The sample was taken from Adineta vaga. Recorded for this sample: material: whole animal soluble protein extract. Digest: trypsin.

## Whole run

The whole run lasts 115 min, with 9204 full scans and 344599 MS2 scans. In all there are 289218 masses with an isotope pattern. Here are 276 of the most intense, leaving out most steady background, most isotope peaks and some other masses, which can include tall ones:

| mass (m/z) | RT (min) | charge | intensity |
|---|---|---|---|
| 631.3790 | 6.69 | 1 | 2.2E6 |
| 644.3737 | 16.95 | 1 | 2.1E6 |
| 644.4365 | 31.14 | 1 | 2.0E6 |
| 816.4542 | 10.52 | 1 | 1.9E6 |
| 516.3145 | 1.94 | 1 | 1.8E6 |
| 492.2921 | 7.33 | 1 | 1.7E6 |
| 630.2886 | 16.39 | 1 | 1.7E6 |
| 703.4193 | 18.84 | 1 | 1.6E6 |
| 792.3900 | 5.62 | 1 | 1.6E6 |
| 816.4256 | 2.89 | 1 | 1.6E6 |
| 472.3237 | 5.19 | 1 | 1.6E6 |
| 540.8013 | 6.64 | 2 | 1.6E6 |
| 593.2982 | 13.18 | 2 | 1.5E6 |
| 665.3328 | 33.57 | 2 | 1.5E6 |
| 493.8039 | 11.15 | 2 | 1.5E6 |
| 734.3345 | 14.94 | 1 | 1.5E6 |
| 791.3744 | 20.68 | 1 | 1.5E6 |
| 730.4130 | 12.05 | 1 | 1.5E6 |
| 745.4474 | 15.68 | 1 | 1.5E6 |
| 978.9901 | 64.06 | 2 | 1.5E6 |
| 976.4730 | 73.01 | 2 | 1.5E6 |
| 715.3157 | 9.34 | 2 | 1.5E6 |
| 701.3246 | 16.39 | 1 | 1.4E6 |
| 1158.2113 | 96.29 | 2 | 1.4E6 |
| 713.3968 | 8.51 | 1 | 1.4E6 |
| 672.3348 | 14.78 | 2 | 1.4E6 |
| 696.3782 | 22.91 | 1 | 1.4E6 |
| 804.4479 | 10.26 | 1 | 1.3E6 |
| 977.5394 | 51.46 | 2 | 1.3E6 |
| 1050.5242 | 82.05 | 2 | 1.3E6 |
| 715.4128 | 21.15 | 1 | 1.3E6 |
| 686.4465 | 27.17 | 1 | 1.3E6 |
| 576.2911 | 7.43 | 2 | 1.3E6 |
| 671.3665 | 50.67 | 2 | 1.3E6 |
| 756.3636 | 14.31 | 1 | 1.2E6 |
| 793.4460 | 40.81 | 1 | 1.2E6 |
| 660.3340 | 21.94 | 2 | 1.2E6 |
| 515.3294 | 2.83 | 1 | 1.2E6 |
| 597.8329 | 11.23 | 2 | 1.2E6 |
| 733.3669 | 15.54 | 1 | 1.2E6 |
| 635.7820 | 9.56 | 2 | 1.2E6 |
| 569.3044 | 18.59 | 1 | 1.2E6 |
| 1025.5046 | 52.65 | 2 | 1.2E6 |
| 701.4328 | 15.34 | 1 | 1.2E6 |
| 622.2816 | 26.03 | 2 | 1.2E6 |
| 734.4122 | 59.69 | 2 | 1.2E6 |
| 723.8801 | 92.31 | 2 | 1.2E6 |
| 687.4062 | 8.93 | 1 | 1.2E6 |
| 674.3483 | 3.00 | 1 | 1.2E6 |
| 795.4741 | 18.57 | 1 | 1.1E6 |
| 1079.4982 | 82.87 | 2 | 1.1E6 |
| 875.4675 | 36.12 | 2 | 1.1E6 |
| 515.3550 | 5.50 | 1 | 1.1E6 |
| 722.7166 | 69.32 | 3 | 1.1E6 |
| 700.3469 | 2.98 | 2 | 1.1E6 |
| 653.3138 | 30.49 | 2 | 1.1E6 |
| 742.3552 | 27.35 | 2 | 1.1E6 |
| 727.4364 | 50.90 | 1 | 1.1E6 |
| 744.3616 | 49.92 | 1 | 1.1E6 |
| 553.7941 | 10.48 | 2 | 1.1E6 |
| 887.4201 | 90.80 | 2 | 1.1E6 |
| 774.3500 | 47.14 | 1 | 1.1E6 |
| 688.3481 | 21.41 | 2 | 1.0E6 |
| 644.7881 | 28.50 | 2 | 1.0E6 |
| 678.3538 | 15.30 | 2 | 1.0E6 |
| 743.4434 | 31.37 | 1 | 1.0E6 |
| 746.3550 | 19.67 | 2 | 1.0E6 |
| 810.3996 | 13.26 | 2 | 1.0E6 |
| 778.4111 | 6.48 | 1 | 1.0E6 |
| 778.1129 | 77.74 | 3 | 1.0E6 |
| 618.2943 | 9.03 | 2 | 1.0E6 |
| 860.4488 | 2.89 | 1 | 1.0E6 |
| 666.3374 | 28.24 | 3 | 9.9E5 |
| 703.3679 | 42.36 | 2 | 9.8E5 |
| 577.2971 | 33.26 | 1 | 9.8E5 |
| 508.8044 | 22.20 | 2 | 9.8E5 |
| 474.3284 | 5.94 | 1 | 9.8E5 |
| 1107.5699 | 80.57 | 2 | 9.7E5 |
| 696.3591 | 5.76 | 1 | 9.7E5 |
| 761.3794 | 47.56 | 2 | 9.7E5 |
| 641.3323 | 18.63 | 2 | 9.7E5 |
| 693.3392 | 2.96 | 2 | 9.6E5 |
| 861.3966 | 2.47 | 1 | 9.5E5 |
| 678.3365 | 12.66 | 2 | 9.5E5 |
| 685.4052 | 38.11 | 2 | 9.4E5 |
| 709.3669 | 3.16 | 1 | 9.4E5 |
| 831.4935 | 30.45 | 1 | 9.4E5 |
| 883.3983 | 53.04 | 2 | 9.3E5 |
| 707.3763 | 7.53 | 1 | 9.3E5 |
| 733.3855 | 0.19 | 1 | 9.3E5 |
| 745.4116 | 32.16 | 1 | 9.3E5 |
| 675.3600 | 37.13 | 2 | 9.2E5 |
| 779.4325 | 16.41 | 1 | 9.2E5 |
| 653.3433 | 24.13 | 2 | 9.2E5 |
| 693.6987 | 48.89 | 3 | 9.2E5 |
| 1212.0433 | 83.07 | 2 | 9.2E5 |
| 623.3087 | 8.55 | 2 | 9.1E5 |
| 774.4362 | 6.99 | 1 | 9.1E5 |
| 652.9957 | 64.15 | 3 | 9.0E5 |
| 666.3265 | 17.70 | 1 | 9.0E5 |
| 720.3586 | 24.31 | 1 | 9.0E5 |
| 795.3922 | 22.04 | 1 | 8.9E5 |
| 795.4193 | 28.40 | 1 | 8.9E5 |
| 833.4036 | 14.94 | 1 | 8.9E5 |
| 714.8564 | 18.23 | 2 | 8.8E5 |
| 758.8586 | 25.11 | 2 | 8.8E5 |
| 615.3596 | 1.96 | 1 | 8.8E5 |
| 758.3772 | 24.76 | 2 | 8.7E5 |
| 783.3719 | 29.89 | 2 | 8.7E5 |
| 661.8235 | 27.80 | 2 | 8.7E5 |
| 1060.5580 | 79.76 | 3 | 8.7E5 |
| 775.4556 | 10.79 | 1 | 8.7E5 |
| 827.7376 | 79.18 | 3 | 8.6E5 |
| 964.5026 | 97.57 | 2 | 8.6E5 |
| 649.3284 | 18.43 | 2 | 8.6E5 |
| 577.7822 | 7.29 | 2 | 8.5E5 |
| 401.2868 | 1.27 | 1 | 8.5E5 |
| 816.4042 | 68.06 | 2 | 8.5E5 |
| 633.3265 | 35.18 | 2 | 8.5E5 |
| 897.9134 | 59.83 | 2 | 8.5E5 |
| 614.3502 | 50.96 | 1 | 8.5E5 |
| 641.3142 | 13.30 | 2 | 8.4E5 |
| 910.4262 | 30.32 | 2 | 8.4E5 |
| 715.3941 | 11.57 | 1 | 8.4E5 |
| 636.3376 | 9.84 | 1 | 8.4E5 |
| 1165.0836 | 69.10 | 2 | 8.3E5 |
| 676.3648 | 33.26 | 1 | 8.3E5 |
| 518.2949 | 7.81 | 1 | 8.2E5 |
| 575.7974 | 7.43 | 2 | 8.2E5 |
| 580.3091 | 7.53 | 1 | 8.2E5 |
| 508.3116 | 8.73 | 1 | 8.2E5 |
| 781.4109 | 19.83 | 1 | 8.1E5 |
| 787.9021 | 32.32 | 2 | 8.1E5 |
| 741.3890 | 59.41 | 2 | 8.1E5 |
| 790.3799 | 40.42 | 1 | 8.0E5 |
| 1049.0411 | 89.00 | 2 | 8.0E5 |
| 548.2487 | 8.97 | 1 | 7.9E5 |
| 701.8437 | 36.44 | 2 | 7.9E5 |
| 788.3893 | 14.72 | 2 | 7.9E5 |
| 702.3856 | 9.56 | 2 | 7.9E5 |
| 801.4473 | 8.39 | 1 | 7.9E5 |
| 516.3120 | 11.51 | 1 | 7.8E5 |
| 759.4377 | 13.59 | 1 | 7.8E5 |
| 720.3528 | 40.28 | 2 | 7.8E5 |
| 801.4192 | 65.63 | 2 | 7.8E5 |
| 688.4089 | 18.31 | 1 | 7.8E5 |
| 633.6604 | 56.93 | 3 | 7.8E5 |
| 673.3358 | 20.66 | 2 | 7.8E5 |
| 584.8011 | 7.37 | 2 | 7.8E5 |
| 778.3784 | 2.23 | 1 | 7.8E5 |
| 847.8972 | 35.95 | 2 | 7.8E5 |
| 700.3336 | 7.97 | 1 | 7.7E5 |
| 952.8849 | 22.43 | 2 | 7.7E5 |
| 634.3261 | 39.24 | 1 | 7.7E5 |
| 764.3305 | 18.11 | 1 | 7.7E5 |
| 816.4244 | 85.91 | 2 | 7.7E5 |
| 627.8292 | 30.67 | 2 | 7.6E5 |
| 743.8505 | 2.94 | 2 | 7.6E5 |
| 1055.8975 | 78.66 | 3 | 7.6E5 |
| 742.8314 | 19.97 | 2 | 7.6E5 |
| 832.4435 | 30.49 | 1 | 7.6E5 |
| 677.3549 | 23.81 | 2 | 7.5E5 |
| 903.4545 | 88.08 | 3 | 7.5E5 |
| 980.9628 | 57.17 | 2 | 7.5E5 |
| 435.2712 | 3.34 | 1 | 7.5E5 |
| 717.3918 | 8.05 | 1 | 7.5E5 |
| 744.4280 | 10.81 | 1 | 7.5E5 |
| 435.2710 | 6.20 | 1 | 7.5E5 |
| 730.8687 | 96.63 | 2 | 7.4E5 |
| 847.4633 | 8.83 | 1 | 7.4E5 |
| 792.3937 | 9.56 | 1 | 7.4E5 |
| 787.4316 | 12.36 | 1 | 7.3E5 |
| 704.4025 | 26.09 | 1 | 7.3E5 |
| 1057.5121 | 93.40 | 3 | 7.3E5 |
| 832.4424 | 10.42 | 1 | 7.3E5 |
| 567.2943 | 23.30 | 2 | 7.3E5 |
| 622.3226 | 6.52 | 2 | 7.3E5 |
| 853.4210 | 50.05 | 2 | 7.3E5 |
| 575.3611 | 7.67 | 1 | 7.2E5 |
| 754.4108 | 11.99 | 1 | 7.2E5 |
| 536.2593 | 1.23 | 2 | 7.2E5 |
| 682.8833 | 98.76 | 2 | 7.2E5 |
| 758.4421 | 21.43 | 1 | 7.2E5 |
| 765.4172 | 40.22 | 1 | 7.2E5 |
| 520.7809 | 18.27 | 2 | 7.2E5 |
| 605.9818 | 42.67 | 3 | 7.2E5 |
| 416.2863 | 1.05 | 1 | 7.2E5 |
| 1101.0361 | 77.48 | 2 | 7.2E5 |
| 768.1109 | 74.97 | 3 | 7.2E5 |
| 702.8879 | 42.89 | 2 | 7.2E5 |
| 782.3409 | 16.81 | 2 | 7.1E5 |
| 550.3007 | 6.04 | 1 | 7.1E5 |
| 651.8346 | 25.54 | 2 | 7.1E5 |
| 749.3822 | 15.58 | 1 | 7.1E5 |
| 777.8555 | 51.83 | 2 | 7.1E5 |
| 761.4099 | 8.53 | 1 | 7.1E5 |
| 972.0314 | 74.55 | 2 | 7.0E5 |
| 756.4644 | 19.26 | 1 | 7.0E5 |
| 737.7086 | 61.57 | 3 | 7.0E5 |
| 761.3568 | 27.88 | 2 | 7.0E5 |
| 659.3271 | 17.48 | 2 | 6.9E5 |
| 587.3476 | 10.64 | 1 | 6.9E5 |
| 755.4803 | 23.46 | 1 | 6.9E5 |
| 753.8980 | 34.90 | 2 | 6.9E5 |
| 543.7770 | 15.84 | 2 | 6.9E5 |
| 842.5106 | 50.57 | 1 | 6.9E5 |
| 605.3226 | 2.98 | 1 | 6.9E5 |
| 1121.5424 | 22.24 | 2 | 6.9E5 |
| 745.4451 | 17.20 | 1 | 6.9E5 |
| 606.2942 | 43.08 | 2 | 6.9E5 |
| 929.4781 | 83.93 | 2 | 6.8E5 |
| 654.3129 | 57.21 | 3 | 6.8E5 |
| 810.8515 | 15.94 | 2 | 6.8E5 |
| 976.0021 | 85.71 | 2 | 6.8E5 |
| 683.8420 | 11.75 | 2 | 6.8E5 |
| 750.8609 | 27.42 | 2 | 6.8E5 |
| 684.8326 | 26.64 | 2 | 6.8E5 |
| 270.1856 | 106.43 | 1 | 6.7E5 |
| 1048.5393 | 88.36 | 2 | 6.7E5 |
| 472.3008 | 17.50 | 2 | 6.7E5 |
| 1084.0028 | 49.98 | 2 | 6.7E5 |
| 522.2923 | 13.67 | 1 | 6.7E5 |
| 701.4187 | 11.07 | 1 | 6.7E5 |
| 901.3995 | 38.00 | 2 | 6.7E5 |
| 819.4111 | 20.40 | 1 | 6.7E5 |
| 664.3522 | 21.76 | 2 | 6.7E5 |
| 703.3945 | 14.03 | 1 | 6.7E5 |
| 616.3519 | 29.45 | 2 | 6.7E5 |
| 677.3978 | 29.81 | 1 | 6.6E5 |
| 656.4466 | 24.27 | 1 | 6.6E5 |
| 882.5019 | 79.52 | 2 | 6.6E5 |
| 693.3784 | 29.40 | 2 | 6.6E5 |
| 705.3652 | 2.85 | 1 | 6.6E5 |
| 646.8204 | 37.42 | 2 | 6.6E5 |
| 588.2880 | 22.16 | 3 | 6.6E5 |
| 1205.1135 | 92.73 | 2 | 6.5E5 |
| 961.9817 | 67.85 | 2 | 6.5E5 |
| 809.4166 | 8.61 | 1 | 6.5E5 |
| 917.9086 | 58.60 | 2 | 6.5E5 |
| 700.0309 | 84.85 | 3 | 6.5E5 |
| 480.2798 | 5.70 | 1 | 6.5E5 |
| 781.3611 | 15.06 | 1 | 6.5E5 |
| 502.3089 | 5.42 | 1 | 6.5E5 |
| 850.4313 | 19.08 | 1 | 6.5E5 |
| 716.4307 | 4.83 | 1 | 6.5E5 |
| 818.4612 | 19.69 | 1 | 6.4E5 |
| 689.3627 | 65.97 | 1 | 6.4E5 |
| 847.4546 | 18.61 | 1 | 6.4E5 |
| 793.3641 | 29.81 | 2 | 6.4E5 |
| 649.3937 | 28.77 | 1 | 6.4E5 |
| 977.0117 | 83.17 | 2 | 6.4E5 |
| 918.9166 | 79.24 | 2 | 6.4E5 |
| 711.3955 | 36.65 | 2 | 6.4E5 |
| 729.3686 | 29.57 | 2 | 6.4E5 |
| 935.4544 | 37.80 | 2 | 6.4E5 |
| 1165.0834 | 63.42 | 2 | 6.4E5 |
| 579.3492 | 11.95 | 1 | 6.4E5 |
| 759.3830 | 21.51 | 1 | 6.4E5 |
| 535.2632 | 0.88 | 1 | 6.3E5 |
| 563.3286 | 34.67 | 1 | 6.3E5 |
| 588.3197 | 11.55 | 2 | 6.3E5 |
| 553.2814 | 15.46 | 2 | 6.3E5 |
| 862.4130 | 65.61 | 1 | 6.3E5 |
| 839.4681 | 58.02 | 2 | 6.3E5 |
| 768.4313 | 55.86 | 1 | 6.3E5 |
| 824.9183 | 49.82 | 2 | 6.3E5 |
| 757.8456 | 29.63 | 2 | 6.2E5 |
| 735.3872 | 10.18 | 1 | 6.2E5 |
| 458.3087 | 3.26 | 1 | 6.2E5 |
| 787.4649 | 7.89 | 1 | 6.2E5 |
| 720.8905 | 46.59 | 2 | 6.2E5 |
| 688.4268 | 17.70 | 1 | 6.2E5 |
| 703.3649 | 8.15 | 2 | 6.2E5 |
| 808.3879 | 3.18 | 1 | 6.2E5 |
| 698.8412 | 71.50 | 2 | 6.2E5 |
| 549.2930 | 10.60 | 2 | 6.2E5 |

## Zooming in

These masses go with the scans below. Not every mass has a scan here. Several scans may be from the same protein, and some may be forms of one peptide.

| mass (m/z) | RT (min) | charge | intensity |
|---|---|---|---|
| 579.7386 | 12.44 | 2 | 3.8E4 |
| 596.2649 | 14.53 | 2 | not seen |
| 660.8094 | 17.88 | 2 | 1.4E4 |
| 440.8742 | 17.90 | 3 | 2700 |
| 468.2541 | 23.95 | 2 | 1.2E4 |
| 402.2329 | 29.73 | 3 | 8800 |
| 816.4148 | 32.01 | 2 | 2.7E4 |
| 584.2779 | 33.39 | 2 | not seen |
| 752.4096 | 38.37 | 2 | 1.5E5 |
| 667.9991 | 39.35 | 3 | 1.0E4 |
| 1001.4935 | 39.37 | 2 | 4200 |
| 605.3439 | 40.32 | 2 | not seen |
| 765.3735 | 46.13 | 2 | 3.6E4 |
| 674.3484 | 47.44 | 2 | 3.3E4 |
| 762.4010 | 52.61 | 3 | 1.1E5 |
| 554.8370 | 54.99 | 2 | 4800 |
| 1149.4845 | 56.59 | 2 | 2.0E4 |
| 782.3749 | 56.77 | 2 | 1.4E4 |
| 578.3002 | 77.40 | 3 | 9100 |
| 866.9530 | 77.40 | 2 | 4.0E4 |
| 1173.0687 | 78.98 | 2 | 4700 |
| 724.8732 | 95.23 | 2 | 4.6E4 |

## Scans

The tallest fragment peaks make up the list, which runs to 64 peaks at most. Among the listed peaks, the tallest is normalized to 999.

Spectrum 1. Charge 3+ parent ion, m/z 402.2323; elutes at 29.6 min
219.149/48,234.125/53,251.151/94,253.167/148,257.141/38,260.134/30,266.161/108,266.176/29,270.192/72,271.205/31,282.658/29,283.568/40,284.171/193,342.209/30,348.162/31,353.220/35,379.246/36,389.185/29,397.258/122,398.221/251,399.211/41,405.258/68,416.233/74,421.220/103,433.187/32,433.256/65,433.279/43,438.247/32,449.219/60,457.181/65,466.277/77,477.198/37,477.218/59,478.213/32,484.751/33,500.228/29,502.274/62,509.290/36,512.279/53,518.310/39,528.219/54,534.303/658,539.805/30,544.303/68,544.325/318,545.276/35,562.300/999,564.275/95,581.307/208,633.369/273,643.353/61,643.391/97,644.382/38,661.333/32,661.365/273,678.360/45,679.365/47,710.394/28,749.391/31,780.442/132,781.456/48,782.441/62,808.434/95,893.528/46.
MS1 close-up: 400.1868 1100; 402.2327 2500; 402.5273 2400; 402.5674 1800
Fragment assignments:
284.171: y(2)
397.258: y(3)
544.325: y(4)
643.391: y(5)
270.192: b(2)
433.256: b(3)
562.300: b(4)
661.365: b(5)
808.434: b(6)
266.161: y(2)-18
379.246: y(3)-18
253.167: b(2)-17
416.233: b(3)-17
545.276: b(4)-17
643.353: b(5)-18
405.258: a(3)
534.303: a(4)
633.369: a(5)
780.442: a(6)
251.151: IH internal
398.221: FIH internal
Interpretation: IRYEVFIHK (99%)
Protein: PPIase cyclophilin-type domain-containing protein (XAT740_LOCUS47582, A0A816AQC3, Adineta ricciae)

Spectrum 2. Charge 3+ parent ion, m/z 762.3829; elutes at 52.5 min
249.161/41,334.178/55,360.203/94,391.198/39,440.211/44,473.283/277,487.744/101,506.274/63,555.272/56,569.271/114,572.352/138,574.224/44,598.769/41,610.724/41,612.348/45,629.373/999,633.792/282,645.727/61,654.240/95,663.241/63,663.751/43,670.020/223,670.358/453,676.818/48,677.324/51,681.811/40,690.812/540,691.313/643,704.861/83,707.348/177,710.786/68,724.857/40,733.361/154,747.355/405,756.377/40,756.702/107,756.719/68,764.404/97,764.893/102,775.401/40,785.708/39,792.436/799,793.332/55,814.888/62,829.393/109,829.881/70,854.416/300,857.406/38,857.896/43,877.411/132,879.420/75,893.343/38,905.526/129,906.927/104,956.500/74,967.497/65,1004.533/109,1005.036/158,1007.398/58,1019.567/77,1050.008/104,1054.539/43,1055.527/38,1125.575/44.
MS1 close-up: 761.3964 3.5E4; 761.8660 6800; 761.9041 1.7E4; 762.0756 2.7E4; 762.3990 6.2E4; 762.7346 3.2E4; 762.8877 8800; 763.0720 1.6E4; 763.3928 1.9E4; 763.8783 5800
Fragment assignments: none
Interpretation: unassigned

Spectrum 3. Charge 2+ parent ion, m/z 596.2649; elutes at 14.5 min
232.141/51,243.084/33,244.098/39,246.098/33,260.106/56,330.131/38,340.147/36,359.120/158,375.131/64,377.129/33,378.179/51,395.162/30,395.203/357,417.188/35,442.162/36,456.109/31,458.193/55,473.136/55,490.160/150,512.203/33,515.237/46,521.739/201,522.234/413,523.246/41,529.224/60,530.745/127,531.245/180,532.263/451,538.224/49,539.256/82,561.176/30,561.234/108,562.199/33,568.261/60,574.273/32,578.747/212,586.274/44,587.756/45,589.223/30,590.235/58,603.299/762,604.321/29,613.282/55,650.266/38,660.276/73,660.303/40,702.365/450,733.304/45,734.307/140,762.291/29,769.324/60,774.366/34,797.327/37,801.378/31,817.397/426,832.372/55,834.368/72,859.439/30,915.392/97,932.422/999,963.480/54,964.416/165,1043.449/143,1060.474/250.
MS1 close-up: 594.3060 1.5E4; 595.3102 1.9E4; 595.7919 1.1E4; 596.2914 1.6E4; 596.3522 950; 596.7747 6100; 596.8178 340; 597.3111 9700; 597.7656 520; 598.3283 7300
Fragment assignments:
232.141: y(2)
395.203: y(3)
532.263: y(4)
603.299: y(5)
702.365: y(6)
817.397: y(7)
932.422: y(8)
1060.474: y(9)
530.745: y(9)^2+
260.106: b(2)
375.131: b(3)
490.160: b(4)
589.223: b(5)
660.276: b(6)
797.327: b(7)
378.179: y(3)-17
515.237: y(4)-17
586.274: y(5)-17
915.392: y(8)-17
458.193: y(8)-17^2+
1043.449: y(9)-17
521.739: y(9)-18^2+
522.234: y(9)-17^2+
243.084: b(2)-17
473.136: b(4)-17
561.234: a(5)
769.324: a(7)
587.756: precursor-17^2+
330.131: DDV internal
359.120: QDD internal
Interpretation: MQDDVAHYGR (99%)
Protein: a variant or close relative of Glucosidase II subunit alpha (OXD698_LOCUS15872, A0A818Z3X2, Adineta steineri)

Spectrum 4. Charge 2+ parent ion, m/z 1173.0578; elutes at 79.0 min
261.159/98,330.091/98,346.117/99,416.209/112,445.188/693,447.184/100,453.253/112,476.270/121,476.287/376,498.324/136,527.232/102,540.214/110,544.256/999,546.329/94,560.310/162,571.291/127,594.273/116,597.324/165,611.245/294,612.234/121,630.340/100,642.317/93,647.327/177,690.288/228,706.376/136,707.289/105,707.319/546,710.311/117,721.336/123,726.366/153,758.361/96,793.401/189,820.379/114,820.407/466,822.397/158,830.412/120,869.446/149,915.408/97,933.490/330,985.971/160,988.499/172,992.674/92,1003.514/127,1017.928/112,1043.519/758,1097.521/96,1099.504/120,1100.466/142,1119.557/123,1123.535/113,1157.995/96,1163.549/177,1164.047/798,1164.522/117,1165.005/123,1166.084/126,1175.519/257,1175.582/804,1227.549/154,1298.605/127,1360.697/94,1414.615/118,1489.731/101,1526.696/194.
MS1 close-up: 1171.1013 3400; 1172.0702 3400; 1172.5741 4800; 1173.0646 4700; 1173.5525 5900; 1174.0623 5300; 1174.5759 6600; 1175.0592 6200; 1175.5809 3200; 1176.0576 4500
Fragment assignments:
1097.521: y(9)
346.117: b(3)
445.188: b(4)
544.256: b(5)
707.319: b(6)
820.407: b(7)
933.490: b(8)
1119.557: b(10)
527.232: b(5)-17
690.288: b(6)-17
1163.549: precursor-18^2+
1164.047: precursor-17^2+
Interpretation: C(+57.02)NAVVYIIDAQDDYSESILR at M+1 (45%); or C(+57.02)NAVVYIIDAQ(+0.98)DDYSESILR (10%)
Protein: PPIase cyclophilin-type domain-containing protein (XAT740_LOCUS47582, A0A816AQC3, Adineta ricciae), if the peptide is right

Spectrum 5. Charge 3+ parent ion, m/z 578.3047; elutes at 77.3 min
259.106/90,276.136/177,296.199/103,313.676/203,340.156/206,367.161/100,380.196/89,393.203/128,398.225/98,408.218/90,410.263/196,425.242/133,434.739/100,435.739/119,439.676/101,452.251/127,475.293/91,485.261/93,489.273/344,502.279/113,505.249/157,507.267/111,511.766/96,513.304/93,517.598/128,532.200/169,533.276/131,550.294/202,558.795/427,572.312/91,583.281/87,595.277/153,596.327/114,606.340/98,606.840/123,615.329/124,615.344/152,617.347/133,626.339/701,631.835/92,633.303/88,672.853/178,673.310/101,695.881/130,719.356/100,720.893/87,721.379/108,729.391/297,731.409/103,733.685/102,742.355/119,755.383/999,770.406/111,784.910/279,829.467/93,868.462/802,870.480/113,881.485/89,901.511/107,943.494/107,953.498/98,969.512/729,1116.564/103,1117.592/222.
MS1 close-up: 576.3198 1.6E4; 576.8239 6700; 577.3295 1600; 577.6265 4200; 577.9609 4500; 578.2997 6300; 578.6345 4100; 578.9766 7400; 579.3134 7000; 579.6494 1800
Fragment assignments:
489.273: y(4)
626.339: y(5)
313.676: y(5)^2+
755.383: y(6)
868.462: y(7)
434.739: y(7)^2+
969.512: y(8)
485.261: y(8)^2+
1116.564: y(9)
558.795: y(9)^2+
615.329: y(10)^2+
672.853: y(11)^2+
729.391: y(12)^2+
276.136: b(2)
606.340: y(10)-18^2+
784.910: y(13)-17^2+
259.106: b(2)-17
572.312: precursor-18^3+
380.196: LEH internal
475.293: IFTL internal
606.840: y(10)-18^2+ isotope
Interpretation: FQLDIFTLEHNSLR (99%)
Protein: a variant or close relative of Glucosidase II subunit alpha (OXD698_LOCUS15872, A0A818Z3X2, Adineta steineri)

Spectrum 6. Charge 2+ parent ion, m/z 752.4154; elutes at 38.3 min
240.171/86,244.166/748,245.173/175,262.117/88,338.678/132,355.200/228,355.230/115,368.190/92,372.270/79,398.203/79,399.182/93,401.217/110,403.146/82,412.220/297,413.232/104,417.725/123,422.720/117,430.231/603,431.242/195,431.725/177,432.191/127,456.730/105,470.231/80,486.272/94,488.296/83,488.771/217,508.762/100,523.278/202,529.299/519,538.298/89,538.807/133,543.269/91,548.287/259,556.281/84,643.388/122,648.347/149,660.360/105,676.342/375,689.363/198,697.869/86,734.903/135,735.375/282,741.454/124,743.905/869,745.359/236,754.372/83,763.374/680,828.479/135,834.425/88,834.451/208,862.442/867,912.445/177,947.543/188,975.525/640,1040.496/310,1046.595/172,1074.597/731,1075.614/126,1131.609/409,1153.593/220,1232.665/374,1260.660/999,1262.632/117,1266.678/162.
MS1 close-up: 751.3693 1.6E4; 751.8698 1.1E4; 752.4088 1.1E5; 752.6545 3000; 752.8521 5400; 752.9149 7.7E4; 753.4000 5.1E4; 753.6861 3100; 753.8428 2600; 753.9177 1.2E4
Fragment assignments:
244.166: y(2)
430.231: y(4)
529.299: y(5)
741.454: y(7)
828.479: y(8)
548.287: b(4)
676.342: b(5)
763.374: b(6)
862.442: b(7)
431.725: b(7)^2+
975.525: b(8)
1074.597: b(9)
1131.609: b(10)
1260.660: b(11)
355.200: y(3)-18
412.220: y(4)-18
432.191: b(3)-17
745.359: b(6)-18
422.720: b(7)-18^2+
648.347: a(5)
735.375: a(6)
834.451: a(7)
1046.595: a(9)
1232.665: a(11)
743.905: precursor-17^2+
Interpretation: RYEVQSVLVGEPK (99%)
Protein: a variant or close relative of Glucosidase II subunit alpha (OXD698_LOCUS15872, A0A818Z3X2, Adineta steineri)

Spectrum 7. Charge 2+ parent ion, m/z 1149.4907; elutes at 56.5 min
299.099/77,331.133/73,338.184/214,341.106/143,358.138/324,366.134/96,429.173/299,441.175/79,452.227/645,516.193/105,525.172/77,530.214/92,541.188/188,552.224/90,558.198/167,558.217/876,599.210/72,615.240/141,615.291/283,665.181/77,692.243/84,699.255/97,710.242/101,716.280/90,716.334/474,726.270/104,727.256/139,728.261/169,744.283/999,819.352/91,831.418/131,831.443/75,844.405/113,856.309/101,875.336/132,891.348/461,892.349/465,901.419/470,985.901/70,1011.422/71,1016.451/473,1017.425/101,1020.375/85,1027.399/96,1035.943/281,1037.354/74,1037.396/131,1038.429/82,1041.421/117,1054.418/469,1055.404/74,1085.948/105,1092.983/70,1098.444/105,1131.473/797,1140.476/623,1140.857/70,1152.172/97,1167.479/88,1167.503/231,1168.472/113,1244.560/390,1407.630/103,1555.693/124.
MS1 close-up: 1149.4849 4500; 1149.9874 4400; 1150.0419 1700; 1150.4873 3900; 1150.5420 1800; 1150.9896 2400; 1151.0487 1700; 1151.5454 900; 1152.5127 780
Fragment assignments:
338.184: y(2)
452.227: y(3)
615.291: y(4)
716.334: y(5)
844.405: y(6)
901.419: y(7)
1016.451: y(8)
1131.473: y(9)
1244.560: y(10)
1407.630: y(11)
358.138: b(3)
429.173: b(4)
558.217: b(5)
615.240: b(6)
744.283: b(7)
891.348: b(8)
1054.418: b(9)
1167.503: b(10)
341.106: b(3)-17
541.188: b(5)-17
726.270: b(7)-18
727.256: b(7)-17
1037.396: b(9)-17
1140.476: precursor-18^2+
892.349: b(8) isotope
Interpretation: NNEAEGEFYLDDGQTYNYR (99%)
Protein: a variant or close relative of Glucosidase II subunit alpha (OXD698_LOCUS15872, A0A818Z3X2, Adineta steineri)

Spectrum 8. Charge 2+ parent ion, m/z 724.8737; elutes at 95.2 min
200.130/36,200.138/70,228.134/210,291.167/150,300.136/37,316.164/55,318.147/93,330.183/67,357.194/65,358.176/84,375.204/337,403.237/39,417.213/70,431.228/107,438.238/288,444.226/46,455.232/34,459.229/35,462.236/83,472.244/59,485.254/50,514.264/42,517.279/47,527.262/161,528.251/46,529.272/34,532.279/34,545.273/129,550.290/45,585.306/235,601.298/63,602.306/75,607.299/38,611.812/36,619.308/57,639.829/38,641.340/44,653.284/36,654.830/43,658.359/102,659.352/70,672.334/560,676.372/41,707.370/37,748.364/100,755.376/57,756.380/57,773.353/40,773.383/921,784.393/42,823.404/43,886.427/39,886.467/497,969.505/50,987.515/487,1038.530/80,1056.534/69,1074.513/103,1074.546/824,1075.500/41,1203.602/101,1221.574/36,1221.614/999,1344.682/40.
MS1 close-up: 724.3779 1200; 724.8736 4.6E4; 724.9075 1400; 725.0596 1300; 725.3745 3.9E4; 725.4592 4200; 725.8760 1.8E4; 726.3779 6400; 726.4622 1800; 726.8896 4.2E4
Fragment assignments:
291.167: y(3)
438.238: y(4)
585.306: y(5)
672.334: y(6)
773.383: y(7)
886.467: y(8)
987.515: y(9)
1074.546: y(10)
1221.614: y(11)
228.134: b(2)
375.204: b(3)
462.236: b(4)
676.372: b(6)
755.376: y(7)-18
969.505: y(9)-18
485.254: y(9)-18^2+
1056.534: y(10)-18
529.272: y(10)-17^2+
1203.602: y(11)-18
602.306: y(11)-18^2+
357.194: b(3)-18
358.176: b(3)-17
444.226: b(4)-18
545.273: b(5)-18
658.359: b(6)-18
200.138: a(2)
Interpretation: NLFSTITSFFGSK (99%)
Protein: a variant or close relative of Glucosidase II subunit alpha (OXD698_LOCUS15872, A0A818Z3X2, Adineta steineri)

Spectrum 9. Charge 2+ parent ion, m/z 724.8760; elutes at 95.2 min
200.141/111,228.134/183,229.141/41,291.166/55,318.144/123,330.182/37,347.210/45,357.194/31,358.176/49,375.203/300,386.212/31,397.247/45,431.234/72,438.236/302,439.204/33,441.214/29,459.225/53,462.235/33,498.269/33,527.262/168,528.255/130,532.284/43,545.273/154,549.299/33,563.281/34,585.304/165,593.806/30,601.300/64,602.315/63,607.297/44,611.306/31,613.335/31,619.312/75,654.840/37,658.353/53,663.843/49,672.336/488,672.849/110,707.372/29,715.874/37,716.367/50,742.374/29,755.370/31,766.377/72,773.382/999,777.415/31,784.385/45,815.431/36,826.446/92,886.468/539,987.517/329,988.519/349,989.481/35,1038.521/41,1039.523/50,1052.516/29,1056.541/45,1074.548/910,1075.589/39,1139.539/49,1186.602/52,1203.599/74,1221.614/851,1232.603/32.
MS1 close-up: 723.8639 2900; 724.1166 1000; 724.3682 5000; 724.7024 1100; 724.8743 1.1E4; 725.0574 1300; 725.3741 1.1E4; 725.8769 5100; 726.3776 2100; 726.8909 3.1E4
The same precursor as scan 8 and at about the same time. Recurring here: that scan's y(4), y(5), y(6), y(7), y(8), y(9), y(10) and y(11).
Fragment assignments:
291.166: y(3)
438.236: y(4)
585.304: y(5)
672.336: y(6)
773.382: y(7)
886.468: y(8)
987.517: y(9)
1074.548: y(10)
1221.614: y(11)
611.306: y(11)^2+
228.134: b(2)
375.203: b(3)
462.235: b(4)
563.281: b(5)
777.415: b(7)
755.370: y(7)-18
1056.541: y(10)-18
1203.599: y(11)-18
357.194: b(3)-18
358.176: b(3)-17
545.273: b(5)-18
658.353: b(6)-18
200.141: a(2)
347.210: a(3)
715.874: precursor-18^2+
716.367: precursor-17^2+
988.519: y(9) isotope
Interpretation: NLFSTITSFFGSK (99%)
Protein: a variant or close relative of Glucosidase II subunit alpha (OXD698_LOCUS15872, A0A818Z3X2, Adineta steineri)

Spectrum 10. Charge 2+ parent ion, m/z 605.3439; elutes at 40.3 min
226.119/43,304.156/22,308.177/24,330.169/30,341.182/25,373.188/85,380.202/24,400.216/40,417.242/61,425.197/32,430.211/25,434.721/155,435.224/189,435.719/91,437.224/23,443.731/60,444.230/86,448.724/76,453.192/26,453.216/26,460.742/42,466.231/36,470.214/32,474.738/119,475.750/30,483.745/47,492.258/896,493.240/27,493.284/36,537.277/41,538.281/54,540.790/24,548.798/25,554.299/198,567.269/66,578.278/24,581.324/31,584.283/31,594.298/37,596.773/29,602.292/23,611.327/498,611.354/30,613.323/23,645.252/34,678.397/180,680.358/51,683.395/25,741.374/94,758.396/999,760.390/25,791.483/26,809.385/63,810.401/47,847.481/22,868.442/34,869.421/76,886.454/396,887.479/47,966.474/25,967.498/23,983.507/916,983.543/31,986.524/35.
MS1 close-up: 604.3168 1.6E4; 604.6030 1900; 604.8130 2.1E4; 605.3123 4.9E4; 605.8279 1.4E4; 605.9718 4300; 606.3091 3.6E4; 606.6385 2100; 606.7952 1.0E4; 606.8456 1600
Fragment assignments:
417.242: y(3)
554.299: y(4)
611.327: y(5)
758.396: y(6)
886.454: y(7)
443.731: y(7)^2+
983.507: y(8)
492.258: y(8)^2+
548.798: y(9)^2+
400.216: y(3)-17
537.277: y(4)-17
594.298: y(5)-17
741.374: y(6)-17
868.442: y(7)-18
869.421: y(7)-17
434.721: y(7)-18^2+
966.474: y(8)-17
483.745: y(8)-17^2+
226.119: PQ internal
373.188: PQF internal
430.211: PQFG internal
470.214: QFGH internal
567.269: PQFGH internal
Interpretation: LIPQFGHLER (99%)
Protein: PPIase cyclophilin-type domain-containing protein (XAT740_LOCUS47582, A0A816AQC3, Adineta ricciae)

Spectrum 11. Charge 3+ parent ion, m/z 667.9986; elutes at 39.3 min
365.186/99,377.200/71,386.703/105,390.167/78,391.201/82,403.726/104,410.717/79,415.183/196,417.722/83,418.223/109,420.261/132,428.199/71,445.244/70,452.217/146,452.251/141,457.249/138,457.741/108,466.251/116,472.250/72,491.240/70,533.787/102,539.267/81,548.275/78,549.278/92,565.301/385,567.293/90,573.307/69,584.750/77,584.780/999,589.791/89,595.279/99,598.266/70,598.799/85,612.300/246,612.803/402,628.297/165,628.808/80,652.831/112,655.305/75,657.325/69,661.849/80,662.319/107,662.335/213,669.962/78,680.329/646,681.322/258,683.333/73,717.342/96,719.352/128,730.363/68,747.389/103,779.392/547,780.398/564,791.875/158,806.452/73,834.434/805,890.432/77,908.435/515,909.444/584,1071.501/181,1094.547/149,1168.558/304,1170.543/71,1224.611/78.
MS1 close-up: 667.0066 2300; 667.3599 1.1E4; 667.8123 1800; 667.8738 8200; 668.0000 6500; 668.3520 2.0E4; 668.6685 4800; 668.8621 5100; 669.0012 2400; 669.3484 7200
Fragment assignments:
365.186: y(3)
452.217: y(4)
565.301: y(5)
680.329: y(6)
779.392: y(7)
908.435: y(8)
1071.501: y(9)
1168.558: y(10)
584.780: y(10)^2+
791.875: y(14)^2+
420.261: b(3)
834.434: b(7)
417.722: b(7)^2+
466.251: b(8)^2+
1094.547: b(9)
612.300: b(10)^2+
719.352: b(12)^2+
548.275: y(5)-17
890.432: y(8)-18
457.249: b(8)-18^2+
457.741: b(8)-17^2+
539.267: b(9)-17^2+
652.831: b(11)-18^2+
662.319: precursor-17^3+
390.167: PYE internal
415.183: PDTT internal
717.342: PYEVDL internal
909.444: y(8) isotope
Interpretation: KYKPDTTPYEVDLSSMK (99%)
Protein: Glucosidase II subunit alpha (OXD698_LOCUS15872, A0A818Z3X2, Adineta steineri)

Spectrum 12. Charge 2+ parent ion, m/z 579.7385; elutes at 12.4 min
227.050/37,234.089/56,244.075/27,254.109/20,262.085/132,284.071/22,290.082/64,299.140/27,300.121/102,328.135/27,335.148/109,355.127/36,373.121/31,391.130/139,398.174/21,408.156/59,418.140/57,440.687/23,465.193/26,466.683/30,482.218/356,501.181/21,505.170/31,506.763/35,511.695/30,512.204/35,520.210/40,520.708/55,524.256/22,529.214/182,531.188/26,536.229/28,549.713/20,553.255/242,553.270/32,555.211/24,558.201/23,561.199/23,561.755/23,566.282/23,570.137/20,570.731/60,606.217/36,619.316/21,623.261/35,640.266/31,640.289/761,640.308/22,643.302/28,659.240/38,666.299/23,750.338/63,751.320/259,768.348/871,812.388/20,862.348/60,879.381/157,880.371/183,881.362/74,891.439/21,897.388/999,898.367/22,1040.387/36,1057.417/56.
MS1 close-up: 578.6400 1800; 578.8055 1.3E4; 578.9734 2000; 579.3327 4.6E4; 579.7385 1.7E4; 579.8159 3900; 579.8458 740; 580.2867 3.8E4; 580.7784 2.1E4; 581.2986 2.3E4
Fragment assignments:
335.148: y(2)
482.218: y(3)
553.255: y(4)
640.289: y(5)
768.348: y(6)
897.388: y(7)
1057.417: y(8)
529.214: y(8)^2+
262.085: b(2)
391.130: b(3)
606.217: b(5)
465.193: y(3)-17
536.229: y(4)-17
623.261: y(5)-17
750.338: y(6)-18
751.320: y(6)-17
879.381: y(7)-18
880.371: y(7)-17
440.687: y(7)-17^2+
1040.387: y(8)-17
520.210: y(8)-18^2+
244.075: b(2)-18
373.121: b(3)-18
501.181: b(4)-18
659.240: b(6)-18
234.089: a(2)
570.731: precursor-18^2+
290.082: C(+57.02)E internal
418.140: C(+57.02)EQ internal
505.170: C(+57.02)EQS internal
Interpretation: TC(+57.02)EQSAFC(+57.02)R (99%)
Protein: Glucosidase II subunit alpha (OXD698_LOCUS15872, A0A818Z3X2, Adineta steineri)

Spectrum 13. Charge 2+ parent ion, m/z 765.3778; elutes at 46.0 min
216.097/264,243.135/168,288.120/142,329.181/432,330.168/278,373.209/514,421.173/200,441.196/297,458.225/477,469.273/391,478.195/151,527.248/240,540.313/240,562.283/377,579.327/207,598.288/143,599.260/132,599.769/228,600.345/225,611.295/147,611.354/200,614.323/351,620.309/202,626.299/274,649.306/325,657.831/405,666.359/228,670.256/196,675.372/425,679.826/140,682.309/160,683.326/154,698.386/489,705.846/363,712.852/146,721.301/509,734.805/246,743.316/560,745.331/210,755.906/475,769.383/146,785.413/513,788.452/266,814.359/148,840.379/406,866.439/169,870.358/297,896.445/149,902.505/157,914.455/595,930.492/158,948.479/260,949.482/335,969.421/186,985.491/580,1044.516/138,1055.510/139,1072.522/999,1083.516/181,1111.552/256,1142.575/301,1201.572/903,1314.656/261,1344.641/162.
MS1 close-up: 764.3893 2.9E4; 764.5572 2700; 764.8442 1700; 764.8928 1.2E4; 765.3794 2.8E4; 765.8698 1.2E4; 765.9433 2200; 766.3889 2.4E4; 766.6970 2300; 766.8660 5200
Fragment assignments: none
Interpretation: no peptide assigned

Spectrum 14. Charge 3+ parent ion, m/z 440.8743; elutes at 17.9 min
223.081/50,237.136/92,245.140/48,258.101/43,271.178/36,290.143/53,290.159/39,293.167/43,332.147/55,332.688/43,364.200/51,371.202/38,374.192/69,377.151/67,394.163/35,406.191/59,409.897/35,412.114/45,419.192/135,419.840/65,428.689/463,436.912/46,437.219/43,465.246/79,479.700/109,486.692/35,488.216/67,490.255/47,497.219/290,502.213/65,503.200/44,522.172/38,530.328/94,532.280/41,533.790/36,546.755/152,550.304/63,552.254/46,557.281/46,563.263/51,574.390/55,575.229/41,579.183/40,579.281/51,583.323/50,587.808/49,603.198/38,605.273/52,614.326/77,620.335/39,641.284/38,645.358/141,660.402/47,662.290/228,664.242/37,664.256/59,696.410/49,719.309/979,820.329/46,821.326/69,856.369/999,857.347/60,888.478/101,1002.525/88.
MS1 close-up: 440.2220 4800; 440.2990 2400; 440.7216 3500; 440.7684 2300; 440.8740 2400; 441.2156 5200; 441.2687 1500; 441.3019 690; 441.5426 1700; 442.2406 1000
Fragment assignments:
290.143: y(2)
419.192: y(3)
605.273: y(4)
662.290: y(5)
719.309: y(6)
856.369: y(7)
428.689: y(7)^2+
497.219: y(8)^2+
546.755: y(9)^2+
465.246: b(4)
488.216: y(8)-18^2+
237.136: VH internal
332.147: HHG internal
374.192: VHH internal
Interpretation: DIVHHGGWEDR (99%)
Protein: a variant or close relative of Glucosidase II subunit alpha (OXD698_LOCUS15872, A0A818Z3X2, Adineta steineri)

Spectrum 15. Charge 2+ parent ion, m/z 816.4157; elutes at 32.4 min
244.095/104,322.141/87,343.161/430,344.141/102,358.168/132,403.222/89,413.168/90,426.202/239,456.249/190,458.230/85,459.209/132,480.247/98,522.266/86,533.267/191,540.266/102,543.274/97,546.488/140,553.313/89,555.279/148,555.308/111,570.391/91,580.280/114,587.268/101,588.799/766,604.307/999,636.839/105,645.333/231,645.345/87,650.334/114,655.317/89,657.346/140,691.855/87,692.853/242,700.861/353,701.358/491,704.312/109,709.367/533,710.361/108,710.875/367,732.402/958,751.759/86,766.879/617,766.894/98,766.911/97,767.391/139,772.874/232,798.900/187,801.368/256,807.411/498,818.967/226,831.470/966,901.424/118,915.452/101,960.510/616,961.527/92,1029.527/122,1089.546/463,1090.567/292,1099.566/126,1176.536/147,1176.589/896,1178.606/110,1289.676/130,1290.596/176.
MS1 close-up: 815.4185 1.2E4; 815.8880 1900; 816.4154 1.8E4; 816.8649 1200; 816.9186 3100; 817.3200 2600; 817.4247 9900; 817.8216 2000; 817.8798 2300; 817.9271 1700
Fragment assignments:
533.267: y(4)
1089.546: y(9)
1176.589: y(10)
588.799: y(10)^2+
1289.676: y(11)
645.333: y(11)^2+
709.367: y(12)^2+
766.879: y(13)^2+
343.161: b(3)
456.249: b(4)
543.274: b(5)
1099.566: b(10)
580.280: y(10)-17^2+
700.861: y(12)-17^2+
807.411: precursor-18^2+
701.358: y(12)-17^2+ isotope
Interpretation: VDQLSDEAKIETQR (85%); or VDQLSEDAKIETQR (5%)
Protein: PPIase cyclophilin-type domain-containing protein (XAT740_LOCUS47582, A0A816AQC3, Adineta ricciae)

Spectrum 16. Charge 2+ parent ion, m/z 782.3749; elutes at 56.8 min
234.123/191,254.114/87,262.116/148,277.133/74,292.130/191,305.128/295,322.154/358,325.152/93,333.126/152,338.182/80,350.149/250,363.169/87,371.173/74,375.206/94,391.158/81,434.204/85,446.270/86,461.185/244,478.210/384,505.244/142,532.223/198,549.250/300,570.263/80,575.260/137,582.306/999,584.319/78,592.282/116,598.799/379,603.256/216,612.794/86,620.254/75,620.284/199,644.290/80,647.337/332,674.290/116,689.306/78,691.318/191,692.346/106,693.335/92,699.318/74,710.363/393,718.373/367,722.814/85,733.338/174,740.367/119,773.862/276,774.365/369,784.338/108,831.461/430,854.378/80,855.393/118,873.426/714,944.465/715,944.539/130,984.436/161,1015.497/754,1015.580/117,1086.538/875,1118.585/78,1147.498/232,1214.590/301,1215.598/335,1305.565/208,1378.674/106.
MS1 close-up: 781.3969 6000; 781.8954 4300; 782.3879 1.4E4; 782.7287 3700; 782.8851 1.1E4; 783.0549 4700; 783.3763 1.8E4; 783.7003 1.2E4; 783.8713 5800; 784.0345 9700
Fragment assignments: none
Interpretation: unidentified

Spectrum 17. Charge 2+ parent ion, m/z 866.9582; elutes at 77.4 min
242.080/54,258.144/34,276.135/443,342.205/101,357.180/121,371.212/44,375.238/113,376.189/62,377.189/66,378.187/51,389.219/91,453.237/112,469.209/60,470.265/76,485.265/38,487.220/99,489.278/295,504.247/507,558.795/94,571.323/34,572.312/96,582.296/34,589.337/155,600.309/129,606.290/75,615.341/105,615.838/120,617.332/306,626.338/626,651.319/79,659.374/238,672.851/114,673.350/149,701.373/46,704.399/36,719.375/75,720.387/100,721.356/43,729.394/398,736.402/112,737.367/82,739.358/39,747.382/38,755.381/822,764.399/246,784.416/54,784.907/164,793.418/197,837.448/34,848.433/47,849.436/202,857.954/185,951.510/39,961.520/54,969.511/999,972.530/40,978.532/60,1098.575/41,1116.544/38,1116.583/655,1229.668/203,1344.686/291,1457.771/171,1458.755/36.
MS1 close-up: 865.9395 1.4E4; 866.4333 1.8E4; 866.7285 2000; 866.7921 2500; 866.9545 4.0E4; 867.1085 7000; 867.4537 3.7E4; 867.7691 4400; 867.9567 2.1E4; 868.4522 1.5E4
Same neutral mass as scan 5, in a different charge state and at about the same time. Recurring here: that scan's y(6), y(8), y(8)^2+, y(9), y(9)^2+, y(10)^2+, y(11)^2+ and y(12)^2+.
Fragment assignments:
375.238: y(3)
489.278: y(4)
626.338: y(5)
755.381: y(6)
969.511: y(8)
485.265: y(8)^2+
1116.583: y(9)
558.795: y(9)^2+
1229.668: y(10)
615.341: y(10)^2+
1344.686: y(11)
672.851: y(11)^2+
1457.771: y(12)
729.394: y(12)^2+
793.418: y(13)^2+
276.135: b(2)
389.219: b(3)
504.247: b(4)
617.332: b(5)
764.399: b(6)
978.532: b(8)
737.367: y(6)-18
951.510: y(8)-18
1098.575: y(9)-18
720.387: y(12)-18^2+
784.416: y(13)-18^2+
784.907: y(13)-17^2+
371.212: b(3)-18
487.220: b(4)-17
600.309: b(5)-17
747.382: b(6)-17
589.337: a(5)
736.402: a(6)
857.954: precursor-18^2+
342.205: LDI internal
357.180: QLD internal
376.189: DIF internal
470.265: QLDI internal
615.838: y(10)^2+ isotope
673.350: y(11)^2+ isotope
Interpretation: FQLDIFTLEHNSLR (99%)
Protein: a variant or close relative of Glucosidase II subunit alpha (OXD698_LOCUS15872, A0A818Z3X2, Adineta steineri)

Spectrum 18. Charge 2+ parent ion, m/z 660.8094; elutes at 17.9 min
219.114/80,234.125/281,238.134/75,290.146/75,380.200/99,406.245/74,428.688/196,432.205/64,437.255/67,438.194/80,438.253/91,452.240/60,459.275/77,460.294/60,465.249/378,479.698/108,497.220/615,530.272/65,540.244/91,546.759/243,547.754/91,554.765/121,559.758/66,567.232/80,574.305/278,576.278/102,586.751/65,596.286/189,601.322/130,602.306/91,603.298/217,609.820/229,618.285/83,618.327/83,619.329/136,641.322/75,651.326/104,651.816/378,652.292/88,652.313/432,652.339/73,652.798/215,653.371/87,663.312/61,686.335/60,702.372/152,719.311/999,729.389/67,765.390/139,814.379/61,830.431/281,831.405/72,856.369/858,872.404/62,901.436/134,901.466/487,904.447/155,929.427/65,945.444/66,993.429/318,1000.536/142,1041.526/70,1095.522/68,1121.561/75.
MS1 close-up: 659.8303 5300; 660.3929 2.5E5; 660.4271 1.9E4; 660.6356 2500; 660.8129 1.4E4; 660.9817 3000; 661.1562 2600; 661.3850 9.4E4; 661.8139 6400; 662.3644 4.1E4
The same neutral mass as scan 14, in a different charge state and at about the same time. Shared peaks include scan 14's b(4), y(2), y(6), y(7), y(7)^2+, y(8)^2+ and y(9)^2+.
Fragment assignments:
290.146: y(2)
719.311: y(6)
856.369: y(7)
428.688: y(7)^2+
993.429: y(8)
497.220: y(8)^2+
546.759: y(9)^2+
603.298: y(10)^2+
465.249: b(4)
602.306: b(5)
641.322: b(6)-18
652.292: precursor-17^2+
Interpretation: DIVHHGGWEDR (99%)
Protein: a variant or close relative of Glucosidase II subunit alpha (OXD698_LOCUS15872, A0A818Z3X2, Adineta steineri)

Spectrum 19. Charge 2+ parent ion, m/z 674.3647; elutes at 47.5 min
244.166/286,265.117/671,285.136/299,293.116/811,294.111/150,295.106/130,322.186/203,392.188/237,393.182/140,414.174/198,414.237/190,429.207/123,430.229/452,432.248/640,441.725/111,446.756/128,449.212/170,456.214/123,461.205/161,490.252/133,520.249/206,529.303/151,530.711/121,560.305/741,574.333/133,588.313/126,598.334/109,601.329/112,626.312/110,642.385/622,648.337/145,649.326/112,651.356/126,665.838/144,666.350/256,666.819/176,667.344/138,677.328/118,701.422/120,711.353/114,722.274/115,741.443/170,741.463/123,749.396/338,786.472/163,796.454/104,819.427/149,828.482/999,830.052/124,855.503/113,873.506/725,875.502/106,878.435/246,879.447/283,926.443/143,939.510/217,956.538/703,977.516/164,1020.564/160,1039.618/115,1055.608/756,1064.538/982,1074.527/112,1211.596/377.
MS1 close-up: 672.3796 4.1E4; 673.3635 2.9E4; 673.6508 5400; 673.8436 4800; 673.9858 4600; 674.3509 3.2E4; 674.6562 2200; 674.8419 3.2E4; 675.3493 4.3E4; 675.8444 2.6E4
Relative to scan 6, this peptide measures about 156.10 Da lighter. The peaks in common include scan 6's y(2), y(4), y(5), y(7) and y(8). Moved by the same mass: that scan's b(4) to 392.188 (b(3) here), b(5) to 520.249 (b(4) here), b(8) to 819.427 (b(7) here).
Fragment assignments:
244.166: y(2)
430.229: y(4)
529.303: y(5)
642.385: y(6)
741.443: y(7)
828.482: y(8)
956.538: y(9)
1055.608: y(10)
293.116: b(2)
392.188: b(3)
520.249: b(4)
819.427: b(7)
939.510: y(9)-17
265.117: a(2)
665.838: precursor-17^2+
414.237: VQSV internal
Interpretation: YEVQSVLVGEPK (99%)
Protein: a variant or close relative of Glucosidase II subunit alpha (OXD698_LOCUS15872, A0A818Z3X2, Adineta steineri)
Looks chimeric with: GQGSFTVLGAPTSK [z=2] - y(4) 432.248, y(6) 560.305, b(7) 677.328, y(9) 873.506

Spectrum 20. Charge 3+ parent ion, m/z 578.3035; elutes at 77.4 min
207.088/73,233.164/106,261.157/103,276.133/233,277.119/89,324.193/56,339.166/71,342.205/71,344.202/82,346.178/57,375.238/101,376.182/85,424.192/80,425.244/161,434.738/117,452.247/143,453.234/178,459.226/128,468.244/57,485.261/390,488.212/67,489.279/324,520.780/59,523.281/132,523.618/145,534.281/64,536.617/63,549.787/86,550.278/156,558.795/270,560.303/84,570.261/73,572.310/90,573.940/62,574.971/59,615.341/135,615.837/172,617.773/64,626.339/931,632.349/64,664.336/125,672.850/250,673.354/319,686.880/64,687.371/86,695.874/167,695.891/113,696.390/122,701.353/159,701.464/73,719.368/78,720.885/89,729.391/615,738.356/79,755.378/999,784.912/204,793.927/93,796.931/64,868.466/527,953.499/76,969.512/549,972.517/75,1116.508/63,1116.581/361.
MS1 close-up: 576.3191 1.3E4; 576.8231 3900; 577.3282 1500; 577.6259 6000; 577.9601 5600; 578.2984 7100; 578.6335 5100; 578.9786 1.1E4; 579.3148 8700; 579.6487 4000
The same precursor as scan 5 and at about the same time. The peaks in common include that scan's y(7)^2+, y(8), y(8)^2+, y(9), y(9)^2+, y(10)^2+, y(11)^2+ and y(12)^2+.
Fragment assignments:
375.238: y(3)
489.279: y(4)
626.339: y(5)
755.378: y(6)
868.466: y(7)
434.738: y(7)^2+
969.512: y(8)
485.261: y(8)^2+
1116.581: y(9)
558.795: y(9)^2+
615.341: y(10)^2+
672.850: y(11)^2+
729.391: y(12)^2+
276.133: b(2)
738.356: y(6)-17
549.787: y(9)-18^2+
550.278: y(9)-17^2+
664.336: y(11)-17^2+
720.885: y(12)-17^2+
784.912: y(13)-17^2+
572.310: precursor-18^3+
342.205: LDI internal
615.837: y(10)^2+ isotope
673.354: y(11)^2+ isotope
Interpretation: FQLDIFTLEHNSLR (99%)
Protein: a variant or close relative of Glucosidase II subunit alpha (OXD698_LOCUS15872, A0A818Z3X2, Adineta steineri)

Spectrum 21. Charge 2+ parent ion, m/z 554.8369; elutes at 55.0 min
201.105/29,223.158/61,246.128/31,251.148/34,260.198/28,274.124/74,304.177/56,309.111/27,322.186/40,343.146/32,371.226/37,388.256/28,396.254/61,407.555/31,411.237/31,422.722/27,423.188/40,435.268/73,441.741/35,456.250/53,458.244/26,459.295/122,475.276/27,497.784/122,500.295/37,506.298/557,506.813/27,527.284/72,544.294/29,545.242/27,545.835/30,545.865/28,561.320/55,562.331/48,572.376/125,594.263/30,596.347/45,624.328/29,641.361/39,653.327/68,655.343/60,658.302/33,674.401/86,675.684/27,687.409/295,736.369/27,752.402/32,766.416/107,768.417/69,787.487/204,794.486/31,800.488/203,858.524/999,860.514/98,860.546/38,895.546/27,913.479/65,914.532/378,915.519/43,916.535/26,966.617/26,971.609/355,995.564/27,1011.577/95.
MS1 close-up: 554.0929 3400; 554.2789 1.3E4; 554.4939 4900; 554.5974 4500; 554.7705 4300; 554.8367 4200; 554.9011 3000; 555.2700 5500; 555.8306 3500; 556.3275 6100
Fragment assignments:
561.320: y(4)
674.401: y(5)
787.487: y(6)
858.524: y(7)
971.609: y(8)
251.148: b(2)
322.186: b(3)
435.268: b(4)
411.237: b(7)^2+
544.294: y(4)-17
304.177: b(3)-18
916.535: b(8)-18
223.158: a(2)
545.835: precursor-18^2+
458.244: ALIC(+57.02) internal
Interpretation: HLALIC(+57.02)ILR (99%)
Protein: PPIase cyclophilin-type domain-containing protein (XAT740_LOCUS47582, A0A816AQC3, Adineta ricciae)
Looks chimeric with: VPNLDLAQLK [z=2] - y(2) 260.198, y(3) 388.256, y(4) 459.295, y(5) 572.376, y(7) 800.488, y(8) 914.532, y(9) 1011.577

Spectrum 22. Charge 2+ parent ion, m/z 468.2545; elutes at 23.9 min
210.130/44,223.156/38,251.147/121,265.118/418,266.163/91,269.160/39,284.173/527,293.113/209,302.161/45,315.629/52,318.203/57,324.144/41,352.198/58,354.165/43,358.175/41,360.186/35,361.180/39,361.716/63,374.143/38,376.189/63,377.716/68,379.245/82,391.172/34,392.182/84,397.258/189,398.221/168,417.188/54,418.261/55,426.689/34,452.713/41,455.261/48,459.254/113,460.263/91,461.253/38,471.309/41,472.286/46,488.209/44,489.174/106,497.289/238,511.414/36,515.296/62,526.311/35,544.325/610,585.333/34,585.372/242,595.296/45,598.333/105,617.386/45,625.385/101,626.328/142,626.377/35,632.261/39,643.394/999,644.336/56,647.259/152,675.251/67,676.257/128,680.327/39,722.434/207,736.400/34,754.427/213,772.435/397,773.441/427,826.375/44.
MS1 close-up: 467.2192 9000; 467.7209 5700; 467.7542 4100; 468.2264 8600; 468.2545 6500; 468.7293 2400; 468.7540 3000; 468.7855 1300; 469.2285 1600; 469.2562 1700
Against scan 1, this peptide measures about 269.18 Da lighter. Shared peaks include that scan's y(2), y(3), y(4) and y(5). Shifted by that mass: scan 1's b(4) to 293.113 (b(2) here), b(5) to 392.182 (b(3) here).
Fragment assignments:
284.173: y(2)
397.258: y(3)
544.325: y(4)
643.394: y(5)
772.435: y(6)
293.113: b(2)
392.182: b(3)
266.163: y(2)-18
379.245: y(3)-18
526.311: y(4)-18
754.427: y(6)-18
377.716: y(6)-18^2+
265.118: a(2)
358.175: EVF-18 internal
376.189: EVF internal
398.221: FIH internal
497.289: VFIH internal
Interpretation: YEVFIHK (99%)
Protein: PPIase cyclophilin-type domain-containing protein (XAT740_LOCUS47582, A0A816AQC3, Adineta ricciae)

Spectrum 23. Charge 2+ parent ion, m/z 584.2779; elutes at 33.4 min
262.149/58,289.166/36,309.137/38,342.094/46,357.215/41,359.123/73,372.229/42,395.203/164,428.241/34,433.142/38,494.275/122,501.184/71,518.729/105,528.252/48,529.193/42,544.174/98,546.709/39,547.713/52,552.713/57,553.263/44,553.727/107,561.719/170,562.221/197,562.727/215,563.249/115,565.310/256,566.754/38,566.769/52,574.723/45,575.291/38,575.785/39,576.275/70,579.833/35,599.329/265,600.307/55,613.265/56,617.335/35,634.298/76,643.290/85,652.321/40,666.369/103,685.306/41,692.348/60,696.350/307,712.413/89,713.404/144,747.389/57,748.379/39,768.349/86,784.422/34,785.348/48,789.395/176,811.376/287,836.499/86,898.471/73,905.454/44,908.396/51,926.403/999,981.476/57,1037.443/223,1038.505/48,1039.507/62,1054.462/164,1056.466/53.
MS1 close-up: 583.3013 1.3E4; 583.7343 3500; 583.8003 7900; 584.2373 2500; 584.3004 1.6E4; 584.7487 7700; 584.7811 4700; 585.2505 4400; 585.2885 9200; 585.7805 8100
Fragment assignments:
395.203: y(3)
494.275: y(4)
565.310: y(5)
696.350: y(6)
811.376: y(7)
926.403: y(8)
1054.462: y(9)
908.396: y(8)-18
1037.443: y(9)-17
518.729: y(9)-18^2+
433.142: DDMA internal
Interpretation: LQDDMAVYGR (99%)
Protein: a variant or close relative of Glucosidase II subunit alpha (OXD698_LOCUS15872, A0A818Z3X2, Adineta steineri)

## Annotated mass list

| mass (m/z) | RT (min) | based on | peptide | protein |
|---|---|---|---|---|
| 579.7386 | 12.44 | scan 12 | TC(+57.02)EQSAFC(+57.02)R | Glucosidase II subunit alpha (A0A818Z3X2) |
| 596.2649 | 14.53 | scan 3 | MQDDVAHYGR | a variant or close relative of Glucosidase II subunit alpha (A0A818Z3X2) |
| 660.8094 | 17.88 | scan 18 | DIVHHGGWEDR | a variant or close relative of Glucosidase II subunit alpha (A0A818Z3X2) |
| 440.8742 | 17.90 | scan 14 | DIVHHGGWEDR | a variant or close relative of Glucosidase II subunit alpha (A0A818Z3X2) |
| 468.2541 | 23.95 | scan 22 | YEVFIHK | PPIase cyclophilin-type domain-containing protein (A0A816AQC3) |
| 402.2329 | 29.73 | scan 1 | IRYEVFIHK | PPIase cyclophilin-type domain-containing protein (A0A816AQC3) |
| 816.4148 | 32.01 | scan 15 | VDQLSDEAKIETQR | PPIase cyclophilin-type domain-containing protein (A0A816AQC3) |
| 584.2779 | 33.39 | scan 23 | LQDDMAVYGR | a variant or close relative of Glucosidase II subunit alpha (A0A818Z3X2) |
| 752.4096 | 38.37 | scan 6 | RYEVQSVLVGEPK | a variant or close relative of Glucosidase II subunit alpha (A0A818Z3X2) |
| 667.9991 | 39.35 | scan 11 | KYKPDTTPYEVDLSSMK | Glucosidase II subunit alpha (A0A818Z3X2) |
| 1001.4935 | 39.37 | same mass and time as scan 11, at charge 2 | KYKPDTTPYEVDLSSMK | Glucosidase II subunit alpha (A0A818Z3X2) |
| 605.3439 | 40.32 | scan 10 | LIPQFGHLER | PPIase cyclophilin-type domain-containing protein (A0A816AQC3) |
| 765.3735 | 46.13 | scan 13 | unlabelled | - |
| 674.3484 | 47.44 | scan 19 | YEVQSVLVGEPK | a variant or close relative of Glucosidase II subunit alpha (A0A818Z3X2) |
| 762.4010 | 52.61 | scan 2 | unlabelled | - |
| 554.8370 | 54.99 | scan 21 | HLALIC(+57.02)ILR | PPIase cyclophilin-type domain-containing protein (A0A816AQC3) |
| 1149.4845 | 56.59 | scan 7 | NNEAEGEFYLDDGQTYNYR | a variant or close relative of Glucosidase II subunit alpha (A0A818Z3X2) |
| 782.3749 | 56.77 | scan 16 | unlabelled | - |
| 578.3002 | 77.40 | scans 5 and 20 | FQLDIFTLEHNSLR | a variant or close relative of Glucosidase II subunit alpha (A0A818Z3X2) |
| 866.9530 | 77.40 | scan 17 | FQLDIFTLEHNSLR | a variant or close relative of Glucosidase II subunit alpha (A0A818Z3X2) |
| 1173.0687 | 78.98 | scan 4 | C(+57.02)NAVVYIIDAQDDYSESILR at M+1 (only a guess) | PPIase cyclophilin-type domain-containing protein (A0A816AQC3), if the peptide is right |
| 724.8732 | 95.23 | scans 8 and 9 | NLFSTITSFFGSK | a variant or close relative of Glucosidase II subunit alpha (A0A818Z3X2) |

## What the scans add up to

- Scans 1, 10, 15, 21 and 22: 5 peptides of PPIase cyclophilin-type domain-containing protein (XAT740_LOCUS47582, A0A816AQC3, Adineta ricciae). These scans cover residues 1123-1145, 1204-1213 and 1378-1386 of its 1429 residues. Scan 4 may belong here too.
- Scans 3, 5, 6, 7, 8, 9, 11, 12, 14, 17, 18, 19, 20 and 23: 10 peptides of Glucosidase II subunit alpha (OXD698_LOCUS15872, A0A818Z3X2, Adineta steineri) or of its close relatives.